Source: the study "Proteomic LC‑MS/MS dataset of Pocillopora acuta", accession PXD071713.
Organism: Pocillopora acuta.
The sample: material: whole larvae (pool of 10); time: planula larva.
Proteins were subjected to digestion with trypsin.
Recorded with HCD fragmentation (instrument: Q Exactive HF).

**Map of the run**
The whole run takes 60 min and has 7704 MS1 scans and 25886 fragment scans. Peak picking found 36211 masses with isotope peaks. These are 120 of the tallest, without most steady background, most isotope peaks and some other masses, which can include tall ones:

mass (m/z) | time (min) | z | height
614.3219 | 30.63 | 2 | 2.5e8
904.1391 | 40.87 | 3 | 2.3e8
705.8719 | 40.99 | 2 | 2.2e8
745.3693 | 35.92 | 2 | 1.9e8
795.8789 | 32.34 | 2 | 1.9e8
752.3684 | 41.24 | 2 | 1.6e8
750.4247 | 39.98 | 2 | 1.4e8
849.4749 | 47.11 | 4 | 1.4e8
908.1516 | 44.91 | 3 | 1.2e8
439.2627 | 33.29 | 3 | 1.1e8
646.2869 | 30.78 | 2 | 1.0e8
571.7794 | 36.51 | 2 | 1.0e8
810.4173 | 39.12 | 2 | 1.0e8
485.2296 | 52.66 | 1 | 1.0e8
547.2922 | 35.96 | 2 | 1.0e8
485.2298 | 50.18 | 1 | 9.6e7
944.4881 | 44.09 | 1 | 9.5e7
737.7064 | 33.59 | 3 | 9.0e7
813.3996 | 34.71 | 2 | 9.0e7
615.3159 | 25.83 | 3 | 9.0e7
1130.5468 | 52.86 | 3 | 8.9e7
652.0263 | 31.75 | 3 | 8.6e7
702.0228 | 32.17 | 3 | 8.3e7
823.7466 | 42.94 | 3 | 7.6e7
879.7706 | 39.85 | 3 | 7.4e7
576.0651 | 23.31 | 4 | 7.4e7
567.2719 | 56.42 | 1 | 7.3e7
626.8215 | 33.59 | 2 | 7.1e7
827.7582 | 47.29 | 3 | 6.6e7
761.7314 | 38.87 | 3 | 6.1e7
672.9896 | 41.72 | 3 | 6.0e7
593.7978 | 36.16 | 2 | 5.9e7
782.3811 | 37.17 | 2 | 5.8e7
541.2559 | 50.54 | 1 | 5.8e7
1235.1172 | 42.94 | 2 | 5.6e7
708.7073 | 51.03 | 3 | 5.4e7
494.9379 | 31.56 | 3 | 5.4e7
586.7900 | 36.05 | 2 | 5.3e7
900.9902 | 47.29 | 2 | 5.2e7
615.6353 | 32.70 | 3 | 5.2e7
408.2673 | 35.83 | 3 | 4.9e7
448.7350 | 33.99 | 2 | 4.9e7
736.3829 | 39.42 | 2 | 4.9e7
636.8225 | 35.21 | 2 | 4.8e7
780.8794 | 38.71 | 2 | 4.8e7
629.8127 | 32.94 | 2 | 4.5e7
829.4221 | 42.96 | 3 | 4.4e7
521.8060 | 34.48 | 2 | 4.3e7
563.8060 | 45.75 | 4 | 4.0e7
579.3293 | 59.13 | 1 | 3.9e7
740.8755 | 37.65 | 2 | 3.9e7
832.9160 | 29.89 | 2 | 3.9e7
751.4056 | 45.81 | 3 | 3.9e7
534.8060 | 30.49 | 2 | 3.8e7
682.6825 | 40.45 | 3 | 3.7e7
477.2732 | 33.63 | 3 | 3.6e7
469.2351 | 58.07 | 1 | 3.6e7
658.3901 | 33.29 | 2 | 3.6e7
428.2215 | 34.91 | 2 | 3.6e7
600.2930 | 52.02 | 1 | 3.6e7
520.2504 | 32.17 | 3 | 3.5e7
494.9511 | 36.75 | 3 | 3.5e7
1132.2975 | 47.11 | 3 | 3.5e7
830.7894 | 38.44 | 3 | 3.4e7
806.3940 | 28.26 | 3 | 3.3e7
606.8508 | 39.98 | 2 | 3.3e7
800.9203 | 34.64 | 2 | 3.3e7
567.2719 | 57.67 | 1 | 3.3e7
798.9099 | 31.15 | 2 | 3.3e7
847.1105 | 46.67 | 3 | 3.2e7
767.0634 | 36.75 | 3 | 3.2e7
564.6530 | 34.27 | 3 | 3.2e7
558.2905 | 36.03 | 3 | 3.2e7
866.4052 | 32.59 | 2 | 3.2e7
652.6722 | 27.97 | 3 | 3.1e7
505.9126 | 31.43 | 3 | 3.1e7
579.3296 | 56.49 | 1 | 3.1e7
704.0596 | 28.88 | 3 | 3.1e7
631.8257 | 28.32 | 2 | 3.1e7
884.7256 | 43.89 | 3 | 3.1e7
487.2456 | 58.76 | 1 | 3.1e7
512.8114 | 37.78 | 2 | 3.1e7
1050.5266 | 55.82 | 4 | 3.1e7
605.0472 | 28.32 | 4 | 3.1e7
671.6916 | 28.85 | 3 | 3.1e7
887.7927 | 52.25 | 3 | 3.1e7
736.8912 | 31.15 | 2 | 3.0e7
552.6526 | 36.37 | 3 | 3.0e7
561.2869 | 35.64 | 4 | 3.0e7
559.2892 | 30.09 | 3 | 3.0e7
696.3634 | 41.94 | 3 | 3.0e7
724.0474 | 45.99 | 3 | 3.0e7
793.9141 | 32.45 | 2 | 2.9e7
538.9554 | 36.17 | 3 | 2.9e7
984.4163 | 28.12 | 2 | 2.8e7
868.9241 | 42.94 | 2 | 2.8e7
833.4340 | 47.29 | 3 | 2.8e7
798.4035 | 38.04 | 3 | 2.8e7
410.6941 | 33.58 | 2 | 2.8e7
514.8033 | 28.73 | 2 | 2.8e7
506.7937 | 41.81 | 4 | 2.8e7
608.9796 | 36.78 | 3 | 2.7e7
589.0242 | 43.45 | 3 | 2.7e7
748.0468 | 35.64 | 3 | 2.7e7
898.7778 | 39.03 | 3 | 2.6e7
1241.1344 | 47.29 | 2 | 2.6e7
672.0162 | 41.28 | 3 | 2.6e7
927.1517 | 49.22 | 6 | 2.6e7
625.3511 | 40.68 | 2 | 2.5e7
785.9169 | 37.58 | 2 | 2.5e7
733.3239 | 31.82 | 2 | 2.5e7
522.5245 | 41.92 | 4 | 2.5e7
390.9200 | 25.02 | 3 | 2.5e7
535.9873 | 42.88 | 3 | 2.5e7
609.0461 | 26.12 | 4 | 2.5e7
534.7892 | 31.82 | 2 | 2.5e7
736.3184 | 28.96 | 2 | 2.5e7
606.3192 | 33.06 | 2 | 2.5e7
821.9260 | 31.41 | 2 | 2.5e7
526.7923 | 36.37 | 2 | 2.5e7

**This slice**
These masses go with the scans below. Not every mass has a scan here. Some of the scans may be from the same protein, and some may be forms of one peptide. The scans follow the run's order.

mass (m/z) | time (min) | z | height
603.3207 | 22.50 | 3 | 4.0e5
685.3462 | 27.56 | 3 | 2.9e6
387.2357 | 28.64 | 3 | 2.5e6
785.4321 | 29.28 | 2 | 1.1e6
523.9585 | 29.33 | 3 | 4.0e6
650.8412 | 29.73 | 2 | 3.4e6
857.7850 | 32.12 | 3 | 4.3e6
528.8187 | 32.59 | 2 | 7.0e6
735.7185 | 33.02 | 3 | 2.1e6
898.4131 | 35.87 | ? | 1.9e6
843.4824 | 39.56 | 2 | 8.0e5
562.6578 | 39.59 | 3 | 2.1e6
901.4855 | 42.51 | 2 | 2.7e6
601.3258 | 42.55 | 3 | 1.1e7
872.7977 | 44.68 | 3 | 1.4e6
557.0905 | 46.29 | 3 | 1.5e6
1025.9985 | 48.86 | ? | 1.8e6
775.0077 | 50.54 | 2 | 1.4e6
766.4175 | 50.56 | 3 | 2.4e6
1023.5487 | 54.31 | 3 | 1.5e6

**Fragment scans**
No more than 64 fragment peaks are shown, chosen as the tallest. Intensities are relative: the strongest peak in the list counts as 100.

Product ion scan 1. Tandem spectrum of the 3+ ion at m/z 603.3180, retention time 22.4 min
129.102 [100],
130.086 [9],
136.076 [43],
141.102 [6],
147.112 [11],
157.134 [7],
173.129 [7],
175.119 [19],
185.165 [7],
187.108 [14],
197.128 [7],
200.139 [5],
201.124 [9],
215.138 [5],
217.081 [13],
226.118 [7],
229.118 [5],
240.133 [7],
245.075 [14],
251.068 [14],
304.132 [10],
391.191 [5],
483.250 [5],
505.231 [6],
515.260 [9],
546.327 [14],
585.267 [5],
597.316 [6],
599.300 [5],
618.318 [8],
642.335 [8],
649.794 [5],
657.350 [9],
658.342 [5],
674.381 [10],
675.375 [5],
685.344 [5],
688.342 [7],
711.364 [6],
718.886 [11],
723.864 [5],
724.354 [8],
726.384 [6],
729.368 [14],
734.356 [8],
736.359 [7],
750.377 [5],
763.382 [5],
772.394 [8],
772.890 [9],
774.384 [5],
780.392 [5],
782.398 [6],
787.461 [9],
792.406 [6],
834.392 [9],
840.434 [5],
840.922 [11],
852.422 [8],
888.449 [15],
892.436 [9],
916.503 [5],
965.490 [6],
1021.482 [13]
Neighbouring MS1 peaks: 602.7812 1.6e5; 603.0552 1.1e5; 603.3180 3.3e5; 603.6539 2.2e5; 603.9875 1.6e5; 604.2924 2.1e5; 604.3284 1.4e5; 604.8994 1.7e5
Candidates, best first:
#1 KAEAELSYELQAAKEK, 99%
From: Band 7 domain-containing protein (PMEA_00025158, A0AAU9XNP6, Pocillopora meandrina)
What each peak is: 147.112 [y1], 546.327 [y5], 674.381 [y6], 787.461 [y7], 916.503 [y8], 840.434 [y15 2+], 200.139 [b2], 642.335 [b6], 729.368 [b7], 892.436 [b8], 1021.482 [b9], 129.102 [y1-H2O], 130.086 [y1-NH3], 657.350 [y6-NH3], 711.364 [b7-H2O], 658.342 [b12-H2O 2+], 597.316 [precursor-H2O 3+], 136.076 [Y immonium]

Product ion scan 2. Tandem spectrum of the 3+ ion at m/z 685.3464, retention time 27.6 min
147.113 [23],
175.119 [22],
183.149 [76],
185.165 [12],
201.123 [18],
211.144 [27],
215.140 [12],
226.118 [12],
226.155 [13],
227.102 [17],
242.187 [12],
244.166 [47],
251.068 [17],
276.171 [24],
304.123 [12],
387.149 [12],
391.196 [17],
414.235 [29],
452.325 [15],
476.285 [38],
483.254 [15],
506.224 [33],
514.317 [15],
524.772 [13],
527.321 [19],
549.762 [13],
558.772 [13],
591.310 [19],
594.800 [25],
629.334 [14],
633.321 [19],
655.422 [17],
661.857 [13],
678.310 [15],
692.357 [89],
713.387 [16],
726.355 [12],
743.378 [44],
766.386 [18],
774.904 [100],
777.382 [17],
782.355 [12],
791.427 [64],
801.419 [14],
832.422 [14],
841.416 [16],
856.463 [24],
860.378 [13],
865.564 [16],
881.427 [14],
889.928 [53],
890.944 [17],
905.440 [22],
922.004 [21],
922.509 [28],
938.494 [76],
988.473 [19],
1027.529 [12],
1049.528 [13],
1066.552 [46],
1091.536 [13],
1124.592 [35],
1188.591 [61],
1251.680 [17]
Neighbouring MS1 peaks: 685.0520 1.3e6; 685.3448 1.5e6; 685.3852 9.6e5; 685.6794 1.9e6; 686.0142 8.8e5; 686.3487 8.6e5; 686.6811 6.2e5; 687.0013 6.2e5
Candidates, best first:
#1 FKDDPEAGKQFVTDTLSR, 99%
From: Hydroxyacyl-coenzyme A dehydrogenase, mitochondrial (pdam_00009464, A0A3M6TGA8, Pocillopora damicornis)
What each peak is: 175.119 [y1], 476.285 [y4], 591.310 [y5], 692.357 [y6], 791.427 [y7], 938.494 [y8], 1066.552 [y9], 1251.680 [y11], 661.857 [y12 2+], 774.904 [y14 2+], 832.422 [y15 2+], 889.928 [y16 2+], 276.171 [b2], 391.196 [b3], 506.224 [b4], 860.378 [b8], 988.473 [b9], 558.772 [b10 2+], 1049.528 [y9-NH3], 524.772 [y9-H2O 2+], 766.386 [y14-NH3 2+], 881.427 [y16-NH3 2+], 549.762 [b10-H2O 2+], 201.123 [internal-VT], 215.140 [internal-TL], 227.102 [internal-PE], 483.254 [internal-PEAGK]

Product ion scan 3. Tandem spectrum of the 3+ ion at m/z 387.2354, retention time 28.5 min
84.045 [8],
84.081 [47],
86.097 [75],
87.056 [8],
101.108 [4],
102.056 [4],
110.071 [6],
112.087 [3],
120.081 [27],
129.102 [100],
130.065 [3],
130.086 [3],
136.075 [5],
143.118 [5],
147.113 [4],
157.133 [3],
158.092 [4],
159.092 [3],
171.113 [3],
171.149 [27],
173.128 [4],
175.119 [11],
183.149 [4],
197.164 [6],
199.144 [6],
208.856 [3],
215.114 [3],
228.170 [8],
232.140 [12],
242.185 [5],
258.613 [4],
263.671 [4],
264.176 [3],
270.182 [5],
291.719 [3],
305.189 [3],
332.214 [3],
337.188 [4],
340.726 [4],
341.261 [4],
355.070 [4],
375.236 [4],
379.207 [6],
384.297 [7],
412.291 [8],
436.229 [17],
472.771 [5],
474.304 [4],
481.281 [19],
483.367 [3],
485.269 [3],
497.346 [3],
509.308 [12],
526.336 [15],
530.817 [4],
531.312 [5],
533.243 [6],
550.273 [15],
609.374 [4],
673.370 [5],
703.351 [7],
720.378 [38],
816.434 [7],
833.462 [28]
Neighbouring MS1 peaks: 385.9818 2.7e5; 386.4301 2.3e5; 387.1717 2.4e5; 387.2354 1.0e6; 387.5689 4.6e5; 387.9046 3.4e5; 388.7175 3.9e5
Candidates, best first:
#1 VVKIGINGFGR, 99%
From: Glyceraldehyde-3-phosphate dehydrogenase (PMEA_00016227, A0AAU9X3G9, Pocillopora meandrina)
What each peak is: 175.119 [y1], 232.140 [y2], 379.207 [y3], 436.229 [y4], 550.273 [y5], 720.378 [y7], 833.462 [y8], 481.281 [y9 2+], 530.817 [y10 2+], 199.144 [b2], 497.346 [b5], 158.092 [y1-NH3], 215.114 [y2-NH3], 533.243 [y5-NH3], 703.351 [y7-NH3], 816.434 [y8-NH3], 472.771 [y9-NH3 2+], 171.149 [a2], 143.118 [internal-IG-CO], 171.113 [internal-IG], 228.170 [internal-VK], 242.185 [internal-KI], 412.291 [internal-KIGI], 84.081 [K-NH3 immonium], 86.097 [L/I immonium], 87.056 [N immonium], 101.108 [K immonium], 112.087 [R-NH3 immonium], 120.081 [F immonium]

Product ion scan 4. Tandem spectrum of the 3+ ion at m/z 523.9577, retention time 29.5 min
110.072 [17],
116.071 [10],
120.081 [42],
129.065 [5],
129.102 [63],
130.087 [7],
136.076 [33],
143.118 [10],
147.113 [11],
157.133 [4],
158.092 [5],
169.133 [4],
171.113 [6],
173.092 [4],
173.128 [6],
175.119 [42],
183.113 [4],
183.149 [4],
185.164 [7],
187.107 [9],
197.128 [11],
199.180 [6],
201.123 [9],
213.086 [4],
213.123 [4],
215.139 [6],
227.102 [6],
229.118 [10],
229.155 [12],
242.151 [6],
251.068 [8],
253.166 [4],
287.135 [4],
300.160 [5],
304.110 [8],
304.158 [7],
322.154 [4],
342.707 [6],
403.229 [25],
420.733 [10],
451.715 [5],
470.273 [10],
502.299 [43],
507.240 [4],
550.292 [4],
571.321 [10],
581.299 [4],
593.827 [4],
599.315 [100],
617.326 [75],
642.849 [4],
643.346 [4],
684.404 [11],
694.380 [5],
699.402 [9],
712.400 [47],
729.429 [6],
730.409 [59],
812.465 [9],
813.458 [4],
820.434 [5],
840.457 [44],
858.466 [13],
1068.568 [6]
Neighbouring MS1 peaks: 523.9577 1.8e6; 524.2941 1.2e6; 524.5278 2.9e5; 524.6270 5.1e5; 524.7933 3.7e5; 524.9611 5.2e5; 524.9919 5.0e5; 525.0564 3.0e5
Candidates, best first:
#1 IRAEEIQIDVVER, 99%
From: Band 7 domain-containing protein (PMEA_00025158, A0AAU9XNP6, Pocillopora meandrina)
What each peak is: 175.119 [y1], 304.158 [y2], 403.229 [y3], 502.299 [y4], 617.326 [y5], 730.409 [y6], 858.466 [y7], 470.273 [b4], 599.315 [b5], 300.160 [b5 2+], 712.400 [b6], 840.457 [b7], 420.733 [b7 2+], 1068.568 [b9], 158.092 [y1-NH3], 287.135 [y2-NH3], 253.166 [b2-NH3], 581.299 [b5-H2O], 571.321 [a5], 684.404 [a6], 812.465 [a7], 201.123 [internal-ID-CO], 229.118 [internal-ID], 242.151 [internal-IQ]

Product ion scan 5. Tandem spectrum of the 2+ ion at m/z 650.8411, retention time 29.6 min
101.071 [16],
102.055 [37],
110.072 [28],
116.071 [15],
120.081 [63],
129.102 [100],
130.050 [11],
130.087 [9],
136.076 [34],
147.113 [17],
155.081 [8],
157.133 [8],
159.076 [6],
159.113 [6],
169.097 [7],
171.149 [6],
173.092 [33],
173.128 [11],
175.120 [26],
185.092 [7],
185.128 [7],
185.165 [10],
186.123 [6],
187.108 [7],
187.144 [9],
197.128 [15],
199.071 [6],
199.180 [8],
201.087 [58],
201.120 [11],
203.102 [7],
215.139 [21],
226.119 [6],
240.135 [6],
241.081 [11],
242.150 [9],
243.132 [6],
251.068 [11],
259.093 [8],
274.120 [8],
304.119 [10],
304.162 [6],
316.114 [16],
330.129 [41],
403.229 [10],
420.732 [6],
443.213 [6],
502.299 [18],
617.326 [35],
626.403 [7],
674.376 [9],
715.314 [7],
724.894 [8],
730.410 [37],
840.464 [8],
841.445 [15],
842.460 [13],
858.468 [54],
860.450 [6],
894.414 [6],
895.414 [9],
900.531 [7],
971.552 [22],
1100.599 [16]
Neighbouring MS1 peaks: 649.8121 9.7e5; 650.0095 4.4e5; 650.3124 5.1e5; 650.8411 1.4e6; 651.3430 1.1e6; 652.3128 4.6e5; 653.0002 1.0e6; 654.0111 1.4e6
Compared with scan 4, the neutral mass is about 269.18 Da lighter. The peaks in common include scan 4's y1, y2, y3, y4, y5, y6 and y7. Moved by the same mass: scan 4's b4 to 201.087 (b2 here), b5 to 330.129 (b3 here), b6 to 443.213 (b4 here).
Candidates, best first:
#1 AEEIQIDVVER, 99%
From: Band 7 domain-containing protein (PMEA_00025158, A0AAU9XNP6, Pocillopora meandrina)
What each peak is: 175.120 [y1], 304.162 [y2], 403.229 [y3], 502.299 [y4], 617.326 [y5], 730.410 [y6], 858.468 [y7], 971.552 [y8], 1100.599 [y9], 201.087 [b2], 330.129 [b3], 443.213 [b4], 840.464 [y7-H2O], 841.445 [y7-NH3], 420.732 [y7-H2O 2+], 173.092 [a2], 101.071 [Q immonium], 102.055 [E immonium]

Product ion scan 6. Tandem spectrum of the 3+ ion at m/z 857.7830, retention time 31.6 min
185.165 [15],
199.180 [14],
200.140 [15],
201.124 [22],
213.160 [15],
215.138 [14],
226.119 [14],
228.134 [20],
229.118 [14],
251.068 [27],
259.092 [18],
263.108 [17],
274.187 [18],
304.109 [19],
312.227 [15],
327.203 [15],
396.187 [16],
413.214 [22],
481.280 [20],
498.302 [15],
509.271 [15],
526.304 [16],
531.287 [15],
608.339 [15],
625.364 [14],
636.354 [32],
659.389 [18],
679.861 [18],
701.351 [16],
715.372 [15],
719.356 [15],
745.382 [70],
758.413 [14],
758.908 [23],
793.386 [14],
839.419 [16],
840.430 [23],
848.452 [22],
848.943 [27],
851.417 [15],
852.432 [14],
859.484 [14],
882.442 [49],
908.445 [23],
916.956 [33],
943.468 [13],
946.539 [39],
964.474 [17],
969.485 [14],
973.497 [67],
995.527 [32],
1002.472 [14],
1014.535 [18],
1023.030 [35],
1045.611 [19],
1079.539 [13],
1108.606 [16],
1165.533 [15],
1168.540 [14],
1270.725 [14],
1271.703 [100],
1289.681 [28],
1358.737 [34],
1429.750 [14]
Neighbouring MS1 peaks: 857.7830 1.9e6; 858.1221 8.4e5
Candidates, best first:
#1 LGQNLVLNSDSASPEVSSLKQEVR as its M+1 isotope, 99%
From: Dystonin (pdam_00009389, A0A3M6TLA7, Pocillopora damicornis)
What each peak is: 274.187 [y2], 531.287 [y4], 659.389 [y5], 859.484 [y7], 946.539 [y8], 1045.611 [y9], 1271.703 [y11], 636.354 [y11 2+], 1358.737 [y12], 679.861 [y12 2+], 1429.750 [y13], 715.372 [y13 2+], 758.908 [y14 2+], 916.956 [y17 2+], 973.497 [y18 2+], 1023.030 [y19 2+], 413.214 [b4], 526.304 [b5], 625.364 [b6], 851.417 [y16-NH3 2+], 908.445 [y17-NH3 2+], 964.474 [y18-H2O 2+], 1014.535 [y19-NH3 2+], 396.187 [b4-NH3], 509.271 [b5-NH3], 608.339 [b6-NH3], 498.302 [a5], 185.165 [internal-LV-CO], 200.140 [internal-NL-CO], 201.124 [internal-SL], 213.160 [internal-LV], 228.134 [internal-NL], 229.118 [internal-EV], 327.203 [internal-NLV]

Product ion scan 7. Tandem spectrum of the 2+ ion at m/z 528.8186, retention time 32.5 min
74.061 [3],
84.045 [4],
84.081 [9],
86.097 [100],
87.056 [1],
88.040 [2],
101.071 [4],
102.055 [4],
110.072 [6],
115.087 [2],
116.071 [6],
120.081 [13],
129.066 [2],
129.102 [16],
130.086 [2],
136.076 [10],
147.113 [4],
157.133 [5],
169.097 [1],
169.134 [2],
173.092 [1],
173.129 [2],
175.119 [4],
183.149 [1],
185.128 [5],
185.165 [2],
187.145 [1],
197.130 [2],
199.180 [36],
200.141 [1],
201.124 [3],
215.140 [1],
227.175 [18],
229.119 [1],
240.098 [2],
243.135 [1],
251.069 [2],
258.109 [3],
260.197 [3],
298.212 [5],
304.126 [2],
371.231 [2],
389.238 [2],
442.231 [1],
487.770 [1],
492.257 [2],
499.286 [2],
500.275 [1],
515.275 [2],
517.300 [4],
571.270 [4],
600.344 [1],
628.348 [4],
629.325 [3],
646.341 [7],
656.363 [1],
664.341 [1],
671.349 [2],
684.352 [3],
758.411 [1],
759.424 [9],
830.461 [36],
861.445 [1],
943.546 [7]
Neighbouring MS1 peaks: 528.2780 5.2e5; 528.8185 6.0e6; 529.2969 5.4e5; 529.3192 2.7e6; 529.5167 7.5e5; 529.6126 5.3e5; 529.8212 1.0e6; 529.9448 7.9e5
Candidates, best first:
#1 ILALEQELK, 99%
From: cGMP-dependent protein kinase (pdam_00006435, A0A3M6UYC1, Pocillopora damicornis)
What each peak is: 147.113 [y1], 260.197 [y2], 389.238 [y3], 517.300 [y4], 646.341 [y5], 759.424 [y6], 830.461 [y7], 943.546 [y8], 227.175 [b2], 298.212 [b3], 129.102 [y1-H2O], 130.086 [y1-NH3], 371.231 [y3-H2O], 499.286 [y4-H2O], 500.275 [y4-NH3], 199.180 [a2], 157.133 [internal-LA-CO], 185.128 [internal-LA], 215.140 [internal-LE-CO], 240.098 [internal-EQ-H2O], 243.135 [internal-LE], 258.109 [internal-EQ], 442.231 [internal-ALEQ], 84.045 [E-H2O immonium], 84.081 [K-NH3 immonium], 86.097 [L/I immonium], 101.071 [Q immonium], 102.055 [E immonium]

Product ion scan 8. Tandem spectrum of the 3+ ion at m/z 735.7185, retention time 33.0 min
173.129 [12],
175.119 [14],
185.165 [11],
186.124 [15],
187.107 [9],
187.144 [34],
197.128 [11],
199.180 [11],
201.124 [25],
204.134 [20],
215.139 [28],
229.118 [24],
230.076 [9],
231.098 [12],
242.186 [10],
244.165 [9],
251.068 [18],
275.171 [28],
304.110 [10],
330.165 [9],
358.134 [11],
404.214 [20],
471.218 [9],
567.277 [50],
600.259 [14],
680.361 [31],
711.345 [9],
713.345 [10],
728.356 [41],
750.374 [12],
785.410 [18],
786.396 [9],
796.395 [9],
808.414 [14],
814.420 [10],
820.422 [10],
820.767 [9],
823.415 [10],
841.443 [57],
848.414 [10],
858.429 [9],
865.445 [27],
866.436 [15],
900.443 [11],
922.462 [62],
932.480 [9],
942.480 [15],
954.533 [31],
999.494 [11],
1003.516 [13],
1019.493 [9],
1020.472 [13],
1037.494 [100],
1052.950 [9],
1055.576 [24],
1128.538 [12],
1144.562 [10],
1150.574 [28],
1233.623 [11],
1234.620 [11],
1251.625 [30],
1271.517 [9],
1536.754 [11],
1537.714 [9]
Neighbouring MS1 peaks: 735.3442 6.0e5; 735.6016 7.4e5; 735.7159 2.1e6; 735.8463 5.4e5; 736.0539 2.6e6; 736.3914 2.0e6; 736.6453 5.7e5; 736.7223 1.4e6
Candidates, best first: not identified

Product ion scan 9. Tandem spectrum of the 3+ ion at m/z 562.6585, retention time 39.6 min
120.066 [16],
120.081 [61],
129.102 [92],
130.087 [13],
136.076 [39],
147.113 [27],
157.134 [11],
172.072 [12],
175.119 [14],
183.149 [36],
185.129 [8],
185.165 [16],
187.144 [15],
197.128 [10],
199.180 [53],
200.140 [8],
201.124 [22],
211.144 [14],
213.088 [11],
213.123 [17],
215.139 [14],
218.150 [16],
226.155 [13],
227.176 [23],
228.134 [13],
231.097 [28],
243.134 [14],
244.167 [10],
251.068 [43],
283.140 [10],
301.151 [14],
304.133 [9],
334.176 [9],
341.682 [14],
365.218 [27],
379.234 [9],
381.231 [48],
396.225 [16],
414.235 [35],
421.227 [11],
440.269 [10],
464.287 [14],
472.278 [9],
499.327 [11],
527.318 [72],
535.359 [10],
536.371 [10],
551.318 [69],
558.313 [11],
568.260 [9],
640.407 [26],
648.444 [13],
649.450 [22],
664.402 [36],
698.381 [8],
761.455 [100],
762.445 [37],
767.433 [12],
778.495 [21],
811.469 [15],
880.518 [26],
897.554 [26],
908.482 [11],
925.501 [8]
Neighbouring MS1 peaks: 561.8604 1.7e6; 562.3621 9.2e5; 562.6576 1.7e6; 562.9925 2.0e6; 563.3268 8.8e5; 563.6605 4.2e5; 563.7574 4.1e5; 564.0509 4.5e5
Candidates, best first:
#1 DGKLIINGNPISVFAK, 99%
From: Glyceraldehyde-3-phosphate dehydrogenase (PMEA_00016227, A0AAU9X3G9, Pocillopora meandrina)
What each peak is: 147.113 [y1], 218.150 [y2], 365.218 [y3], 464.287 [y4], 551.318 [y5], 664.402 [y6], 761.455 [y7], 381.231 [y7 2+], 301.151 [b3], 414.235 [b4], 527.318 [b5], 640.407 [b6], 811.469 [b8], 925.501 [b9], 129.102 [y1-H2O], 130.087 [y1-NH3], 200.140 [y2-H2O], 201.124 [y2-NH3], 283.140 [b3-H2O], 396.225 [b4-H2O], 908.482 [b9-NH3], 499.327 [a5], 172.072 [internal-NG], 183.149 [internal-PI-CO], 199.180 [internal-LI-CO], 211.144 [internal-PI], 227.176 [internal-LI], 228.134 [internal-IN], 334.176 [internal-SVF], 120.081 [F immonium]

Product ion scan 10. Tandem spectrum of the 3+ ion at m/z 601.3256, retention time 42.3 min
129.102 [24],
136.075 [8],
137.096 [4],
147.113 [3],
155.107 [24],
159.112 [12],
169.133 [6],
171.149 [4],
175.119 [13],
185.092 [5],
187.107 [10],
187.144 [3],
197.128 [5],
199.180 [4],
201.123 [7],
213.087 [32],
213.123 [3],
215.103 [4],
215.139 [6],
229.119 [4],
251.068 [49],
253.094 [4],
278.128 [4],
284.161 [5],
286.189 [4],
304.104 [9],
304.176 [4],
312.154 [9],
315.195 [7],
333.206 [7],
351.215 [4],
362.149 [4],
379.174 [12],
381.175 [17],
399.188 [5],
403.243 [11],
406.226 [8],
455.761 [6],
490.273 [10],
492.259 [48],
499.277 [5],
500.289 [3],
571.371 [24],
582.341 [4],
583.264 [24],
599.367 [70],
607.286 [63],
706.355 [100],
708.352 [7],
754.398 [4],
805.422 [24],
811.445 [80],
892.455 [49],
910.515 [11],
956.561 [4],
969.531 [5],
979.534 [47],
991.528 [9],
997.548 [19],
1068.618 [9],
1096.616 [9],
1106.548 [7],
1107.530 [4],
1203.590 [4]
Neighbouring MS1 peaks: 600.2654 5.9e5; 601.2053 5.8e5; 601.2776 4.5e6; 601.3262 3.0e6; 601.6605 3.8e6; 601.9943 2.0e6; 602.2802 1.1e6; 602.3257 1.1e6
Candidates, best first:
#1 FRVPVPDVSVVDLTCR, 90%
From: Glyceraldehyde-3-phosphate dehydrogenase (PMEA_00016227, A0AAU9X3G9, Pocillopora meandrina)
What each peak is: 175.119 [y1], 278.128 [y2], 379.174 [y3], 492.259 [y4], 607.286 [y5], 706.355 [y6], 805.422 [y7], 892.455 [y8], 991.528 [y9], 1106.548 [y10], 304.176 [b2], 403.243 [b3], 599.367 [b5], 811.445 [b7], 406.226 [b7 2+], 910.515 [b8], 455.761 [b8 2+], 997.548 [b9], 499.277 [b9 2+], 1096.616 [b10], 362.149 [y3-NH3], 582.341 [b5-NH3], 979.534 [b9-H2O], 490.273 [b9-H2O 2+], 571.371 [a5], 1068.618 [a10], 159.112 [internal-VS-CO], 169.133 [internal-VP-CO], 185.092 [internal-PD-CO], 187.107 [internal-VS], 187.144 [internal-LT-CO], 197.128 [internal-VP], 201.123 [internal-DL-CO], 213.087 [internal-PD], 215.103 [internal-DV], 215.139 [internal-LT], 229.119 [internal-DL], 312.154 [internal-VPD], 399.188 [internal-PDVS]

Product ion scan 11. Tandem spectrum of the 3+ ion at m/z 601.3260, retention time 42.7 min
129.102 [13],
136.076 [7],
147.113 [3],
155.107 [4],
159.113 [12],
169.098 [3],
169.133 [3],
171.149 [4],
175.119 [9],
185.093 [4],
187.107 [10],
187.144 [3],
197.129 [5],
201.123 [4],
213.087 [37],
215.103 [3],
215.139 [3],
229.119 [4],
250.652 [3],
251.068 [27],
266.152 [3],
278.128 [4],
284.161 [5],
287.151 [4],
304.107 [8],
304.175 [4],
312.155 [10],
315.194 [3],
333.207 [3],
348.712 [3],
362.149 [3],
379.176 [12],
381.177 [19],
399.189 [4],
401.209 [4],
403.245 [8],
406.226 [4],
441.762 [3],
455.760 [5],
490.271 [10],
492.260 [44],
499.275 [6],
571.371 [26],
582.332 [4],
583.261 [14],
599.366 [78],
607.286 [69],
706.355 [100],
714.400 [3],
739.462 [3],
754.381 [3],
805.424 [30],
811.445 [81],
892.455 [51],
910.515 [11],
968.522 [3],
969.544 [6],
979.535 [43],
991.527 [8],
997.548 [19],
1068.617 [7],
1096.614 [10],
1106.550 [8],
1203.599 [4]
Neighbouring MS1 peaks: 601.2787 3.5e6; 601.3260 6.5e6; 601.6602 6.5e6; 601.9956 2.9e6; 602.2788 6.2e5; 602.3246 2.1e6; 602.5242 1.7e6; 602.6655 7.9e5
The same precursor as scan 10 and at about the same time. The peaks in common include scan 10's y3, y4, y5, y6, y7, y8, y9 and y10.
Candidates, best first:
#1 FRVPVPDVSVVDLTCR, 90%
From: Glyceraldehyde-3-phosphate dehydrogenase (PMEA_00016227, A0AAU9X3G9, Pocillopora meandrina)
What each peak is: 175.119 [y1], 278.128 [y2], 379.176 [y3], 492.260 [y4], 607.286 [y5], 706.355 [y6], 805.424 [y7], 892.455 [y8], 991.527 [y9], 1106.550 [y10], 1203.599 [y11], 304.175 [b2], 403.245 [b3], 250.652 [b4 2+], 599.366 [b5], 348.712 [b6 2+], 811.445 [b7], 406.226 [b7 2+], 910.515 [b8], 455.760 [b8 2+], 997.548 [b9], 499.275 [b9 2+], 1096.614 [b10], 362.149 [y3-NH3], 287.151 [b2-NH3], 979.535 [b9-H2O], 490.271 [b9-H2O 2+], 571.371 [a5], 969.544 [a9], 1068.617 [a10], 159.113 [internal-VS-CO], 169.098 [internal-VS-H2O], 169.133 [internal-VP-CO], 185.093 [internal-PD-CO], 187.107 [internal-VS], 187.144 [internal-LT-CO], 197.129 [internal-VP], 201.123 [internal-DL-CO], 213.087 [internal-PD], 215.103 [internal-DV], 215.139 [internal-LT], 229.119 [internal-DL], 312.155 [internal-VPD], 399.189 [internal-PDVS]

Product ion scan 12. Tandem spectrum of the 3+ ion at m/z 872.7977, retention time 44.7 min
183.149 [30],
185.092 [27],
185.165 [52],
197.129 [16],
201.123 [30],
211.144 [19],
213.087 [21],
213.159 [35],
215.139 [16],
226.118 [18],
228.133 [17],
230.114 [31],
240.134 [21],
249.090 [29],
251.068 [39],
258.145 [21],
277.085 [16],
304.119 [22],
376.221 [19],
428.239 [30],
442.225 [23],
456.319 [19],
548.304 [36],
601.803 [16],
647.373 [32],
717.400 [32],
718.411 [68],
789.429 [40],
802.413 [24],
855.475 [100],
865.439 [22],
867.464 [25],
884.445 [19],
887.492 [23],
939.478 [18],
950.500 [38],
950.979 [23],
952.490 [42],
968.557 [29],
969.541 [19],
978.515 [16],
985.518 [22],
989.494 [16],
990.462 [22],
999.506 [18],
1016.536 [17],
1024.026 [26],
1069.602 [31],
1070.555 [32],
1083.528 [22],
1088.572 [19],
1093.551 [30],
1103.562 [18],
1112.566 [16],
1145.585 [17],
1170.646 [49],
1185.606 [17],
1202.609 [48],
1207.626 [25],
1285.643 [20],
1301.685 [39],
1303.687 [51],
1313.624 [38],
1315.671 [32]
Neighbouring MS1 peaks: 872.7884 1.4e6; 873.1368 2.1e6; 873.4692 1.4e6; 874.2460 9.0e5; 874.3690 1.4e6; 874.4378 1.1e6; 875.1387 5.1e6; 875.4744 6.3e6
Candidates, best first:
#1 VLNDKFGIEEGLMTTIHAVTATQK, 99%
From: Glyceraldehyde-3-phosphate dehydrogenase (PMEA_00016227, A0AAU9X3G9, Pocillopora meandrina)
What each peak is: 376.221 [y3], 548.304 [y5], 647.373 [y6], 718.411 [y7], 855.475 [y8], 428.239 [y8 2+], 968.557 [y9], 1069.602 [y10], 1170.646 [y11], 1301.685 [y12], 865.439 [y16 2+], 950.500 [y18 2+], 1024.026 [y19 2+], 213.159 [b2], 442.225 [b4], 717.400 [b6], 887.492 [b8], 1016.536 [b9], 1145.585 [b10], 1202.609 [b11], 601.803 [b11 2+], 1315.671 [b12], 985.518 [b18 2+], 258.145 [y2-NH3], 999.506 [b9-NH3], 1112.566 [b21-NH3 2+], 185.165 [a2], 197.129 [internal-TI-H2O], 201.123 [internal-VT], 215.139 [internal-TI], 228.133 [internal-LN], 230.114 [internal-TQ]

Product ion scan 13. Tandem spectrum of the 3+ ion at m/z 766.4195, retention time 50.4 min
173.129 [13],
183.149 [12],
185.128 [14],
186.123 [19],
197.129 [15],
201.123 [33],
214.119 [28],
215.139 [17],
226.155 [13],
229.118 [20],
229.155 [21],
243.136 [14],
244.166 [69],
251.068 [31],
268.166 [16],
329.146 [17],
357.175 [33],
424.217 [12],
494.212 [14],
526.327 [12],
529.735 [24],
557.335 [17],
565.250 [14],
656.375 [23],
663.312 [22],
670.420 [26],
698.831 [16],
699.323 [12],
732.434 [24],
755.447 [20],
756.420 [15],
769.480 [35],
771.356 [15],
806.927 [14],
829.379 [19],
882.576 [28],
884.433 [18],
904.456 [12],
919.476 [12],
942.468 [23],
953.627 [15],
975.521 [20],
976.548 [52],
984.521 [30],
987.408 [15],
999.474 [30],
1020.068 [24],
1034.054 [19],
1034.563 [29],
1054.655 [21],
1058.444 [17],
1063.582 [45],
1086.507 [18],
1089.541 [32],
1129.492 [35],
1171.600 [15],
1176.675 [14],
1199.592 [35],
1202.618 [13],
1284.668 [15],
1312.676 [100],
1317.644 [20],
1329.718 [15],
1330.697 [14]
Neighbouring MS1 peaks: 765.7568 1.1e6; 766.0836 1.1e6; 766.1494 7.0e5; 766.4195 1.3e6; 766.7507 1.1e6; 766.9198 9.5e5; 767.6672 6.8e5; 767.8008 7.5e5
Candidates, best first:
#1 AAAYKM[Oxidation]YGDAALTALVLEALPK as its M+1 isotope, 90%
From: Band 7 domain-containing protein (PMEA_00025158, A0AAU9XNP6, Pocillopora meandrina)
What each peak is: 244.166 [y2], 557.335 [y5], 670.420 [y6], 769.480 [y7], 882.576 [y8], 1054.655 [y10], 214.119 [b3], 987.408 [b9], 494.212 [b9 2+], 1058.444 [b10], 529.735 [b10 2+], 1129.492 [b11], 565.250 [b11 2+], 226.155 [y2-H2O], 732.434 [y15-H2O 2+], 663.312 [b13-H2O 2+], 698.831 [b14-H2O 2+], 699.323 [b14-NH3 2+], 186.123 [a3]

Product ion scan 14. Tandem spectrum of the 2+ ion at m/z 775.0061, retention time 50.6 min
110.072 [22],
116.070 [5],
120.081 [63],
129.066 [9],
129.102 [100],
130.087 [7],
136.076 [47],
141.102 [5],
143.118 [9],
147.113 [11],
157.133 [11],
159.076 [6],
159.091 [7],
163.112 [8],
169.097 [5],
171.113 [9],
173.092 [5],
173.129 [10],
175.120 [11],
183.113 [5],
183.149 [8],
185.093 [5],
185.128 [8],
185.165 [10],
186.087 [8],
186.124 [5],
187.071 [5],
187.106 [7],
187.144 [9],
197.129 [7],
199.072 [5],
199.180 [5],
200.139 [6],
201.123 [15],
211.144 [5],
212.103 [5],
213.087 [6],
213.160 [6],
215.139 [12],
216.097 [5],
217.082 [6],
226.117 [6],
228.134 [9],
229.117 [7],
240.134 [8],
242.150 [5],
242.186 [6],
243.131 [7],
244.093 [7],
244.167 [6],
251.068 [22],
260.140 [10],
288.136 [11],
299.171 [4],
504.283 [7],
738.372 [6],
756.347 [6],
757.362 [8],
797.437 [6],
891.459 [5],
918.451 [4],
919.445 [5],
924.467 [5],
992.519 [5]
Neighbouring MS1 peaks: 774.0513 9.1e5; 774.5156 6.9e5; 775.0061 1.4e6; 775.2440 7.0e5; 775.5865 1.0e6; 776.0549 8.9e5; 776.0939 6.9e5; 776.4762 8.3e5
Candidates, best first: no reliable match

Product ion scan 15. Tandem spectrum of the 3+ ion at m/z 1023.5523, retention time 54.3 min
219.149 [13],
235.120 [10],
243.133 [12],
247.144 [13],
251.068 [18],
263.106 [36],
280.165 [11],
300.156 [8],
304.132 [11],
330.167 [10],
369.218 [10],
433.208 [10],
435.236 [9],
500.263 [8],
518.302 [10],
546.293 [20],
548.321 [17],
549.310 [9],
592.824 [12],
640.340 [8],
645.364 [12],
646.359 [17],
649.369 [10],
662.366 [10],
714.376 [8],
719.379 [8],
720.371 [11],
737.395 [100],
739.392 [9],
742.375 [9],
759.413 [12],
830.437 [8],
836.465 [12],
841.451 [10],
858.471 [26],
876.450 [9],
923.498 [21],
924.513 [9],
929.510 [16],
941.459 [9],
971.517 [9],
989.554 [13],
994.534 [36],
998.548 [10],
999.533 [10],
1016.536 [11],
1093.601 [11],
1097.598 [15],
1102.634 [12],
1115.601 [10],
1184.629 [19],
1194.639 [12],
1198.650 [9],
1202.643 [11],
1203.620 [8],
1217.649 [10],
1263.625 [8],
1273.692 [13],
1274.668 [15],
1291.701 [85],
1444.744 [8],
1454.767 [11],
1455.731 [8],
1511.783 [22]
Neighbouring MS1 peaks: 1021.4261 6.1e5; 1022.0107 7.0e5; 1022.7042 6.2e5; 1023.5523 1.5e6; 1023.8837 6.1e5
Candidates, best first:
#1 FVEGIVNVASVSLEIGYPTVASVPHSIING, 99%
From: Large ribosomal subunit protein uL10 (PMEA_00030492, A0AAU9XWH9, Pocillopora meandrina)
What each peak is: 640.340 [y6], 737.395 [y7], 836.465 [y8], 923.498 [y9], 994.534 [y10], 1093.601 [y11], 1194.639 [y12], 1291.701 [y13], 646.359 [y13 2+], 1454.767 [y14], 1511.783 [y15], 247.144 [b2], 433.208 [b4], 546.293 [b5], 645.364 [b6], 759.413 [b7], 858.471 [b8], 929.510 [b9], 1016.536 [b10], 1115.601 [b11], 1202.643 [b12], 719.379 [y7-H2O], 720.371 [y7-NH3], 1273.692 [y13-H2O], 1274.668 [y13-NH3], 742.375 [b7-NH3], 841.451 [b8-NH3], 1097.598 [b11-H2O], 1184.629 [b12-H2O], 219.149 [a2], 518.302 [a5], 235.120 [internal-PH], 243.133 [internal-LE], 300.156 [internal-EGI], 330.167 [internal-SLE], 435.236 [internal-PHSI], 548.321 [internal-PHSII], 662.366 [internal-PHSIIN]

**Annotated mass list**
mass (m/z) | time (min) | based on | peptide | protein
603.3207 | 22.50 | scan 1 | KAEAELSYELQAAKEK | Band 7 domain-containing protein (A0AAU9XNP6)
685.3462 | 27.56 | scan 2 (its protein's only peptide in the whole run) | FKDDPEAGKQFVTDTLSR | Hydroxyacyl-coenzyme A dehydrogenase, mitochondrial (A0A3M6TGA8) (rests on one peptide)
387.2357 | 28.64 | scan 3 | VVKIGINGFGR | Glyceraldehyde-3-phosphate dehydrogenase (A0AAU9X3G9)
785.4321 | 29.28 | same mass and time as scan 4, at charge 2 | IRAEEIQIDVVER | Band 7 domain-containing protein (A0AAU9XNP6)
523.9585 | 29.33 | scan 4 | IRAEEIQIDVVER | Band 7 domain-containing protein (A0AAU9XNP6)
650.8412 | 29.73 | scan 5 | AEEIQIDVVER | Band 7 domain-containing protein (A0AAU9XNP6)
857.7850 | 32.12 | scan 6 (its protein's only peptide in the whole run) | LGQNLVLNSDSASPEVSSLKQEVR as its M+1 isotope | Dystonin (A0A3M6TLA7) (rests on one peptide)
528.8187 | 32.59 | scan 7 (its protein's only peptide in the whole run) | ILALEQELK | cGMP-dependent protein kinase (A0A3M6UYC1) (rests on one peptide)
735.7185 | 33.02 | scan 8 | unassigned | -
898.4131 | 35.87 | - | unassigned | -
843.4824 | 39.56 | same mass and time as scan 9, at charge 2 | DGKLIINGNPISVFAK | Glyceraldehyde-3-phosphate dehydrogenase (A0AAU9X3G9)
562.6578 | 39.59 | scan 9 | DGKLIINGNPISVFAK | Glyceraldehyde-3-phosphate dehydrogenase (A0AAU9X3G9)
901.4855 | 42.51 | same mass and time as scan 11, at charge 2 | FRVPVPDVSVVDLTCR | Glyceraldehyde-3-phosphate dehydrogenase (A0AAU9X3G9)
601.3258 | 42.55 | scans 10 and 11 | FRVPVPDVSVVDLTCR | Glyceraldehyde-3-phosphate dehydrogenase (A0AAU9X3G9)
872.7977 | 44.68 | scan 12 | VLNDKFGIEEGLMTTIHAVTATQK | Glyceraldehyde-3-phosphate dehydrogenase (A0AAU9X3G9)
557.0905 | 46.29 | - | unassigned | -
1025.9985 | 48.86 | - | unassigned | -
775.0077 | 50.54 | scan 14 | unassigned | -
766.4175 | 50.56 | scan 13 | AAAYKM[Oxidation]YGDAALTALVLEALPK as its M+1 isotope | Band 7 domain-containing protein (A0AAU9XNP6)
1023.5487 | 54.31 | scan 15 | FVEGIVNVASVSLEIGYPTVASVPHSIING | Large ribosomal subunit protein uL10 (A0AAU9XWH9)

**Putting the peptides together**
- Scans 1, 4, 5 and 13: 4 peptides of Band 7 domain-containing protein (PMEA_00025158, A0AAU9XNP6, Pocillopora meandrina). These scans cover residues 282-297, 300-312 and 393-414 of its 527 residues.
- Scans 3, 9, 10, 11 and 12: 4 peptides of Glyceraldehyde-3-phosphate dehydrogenase (PMEA_00016227, A0AAU9X3G9, Pocillopora meandrina). These scans cover residues 2-12, 63-78, 162-185 and 232-247 of its 335 residues.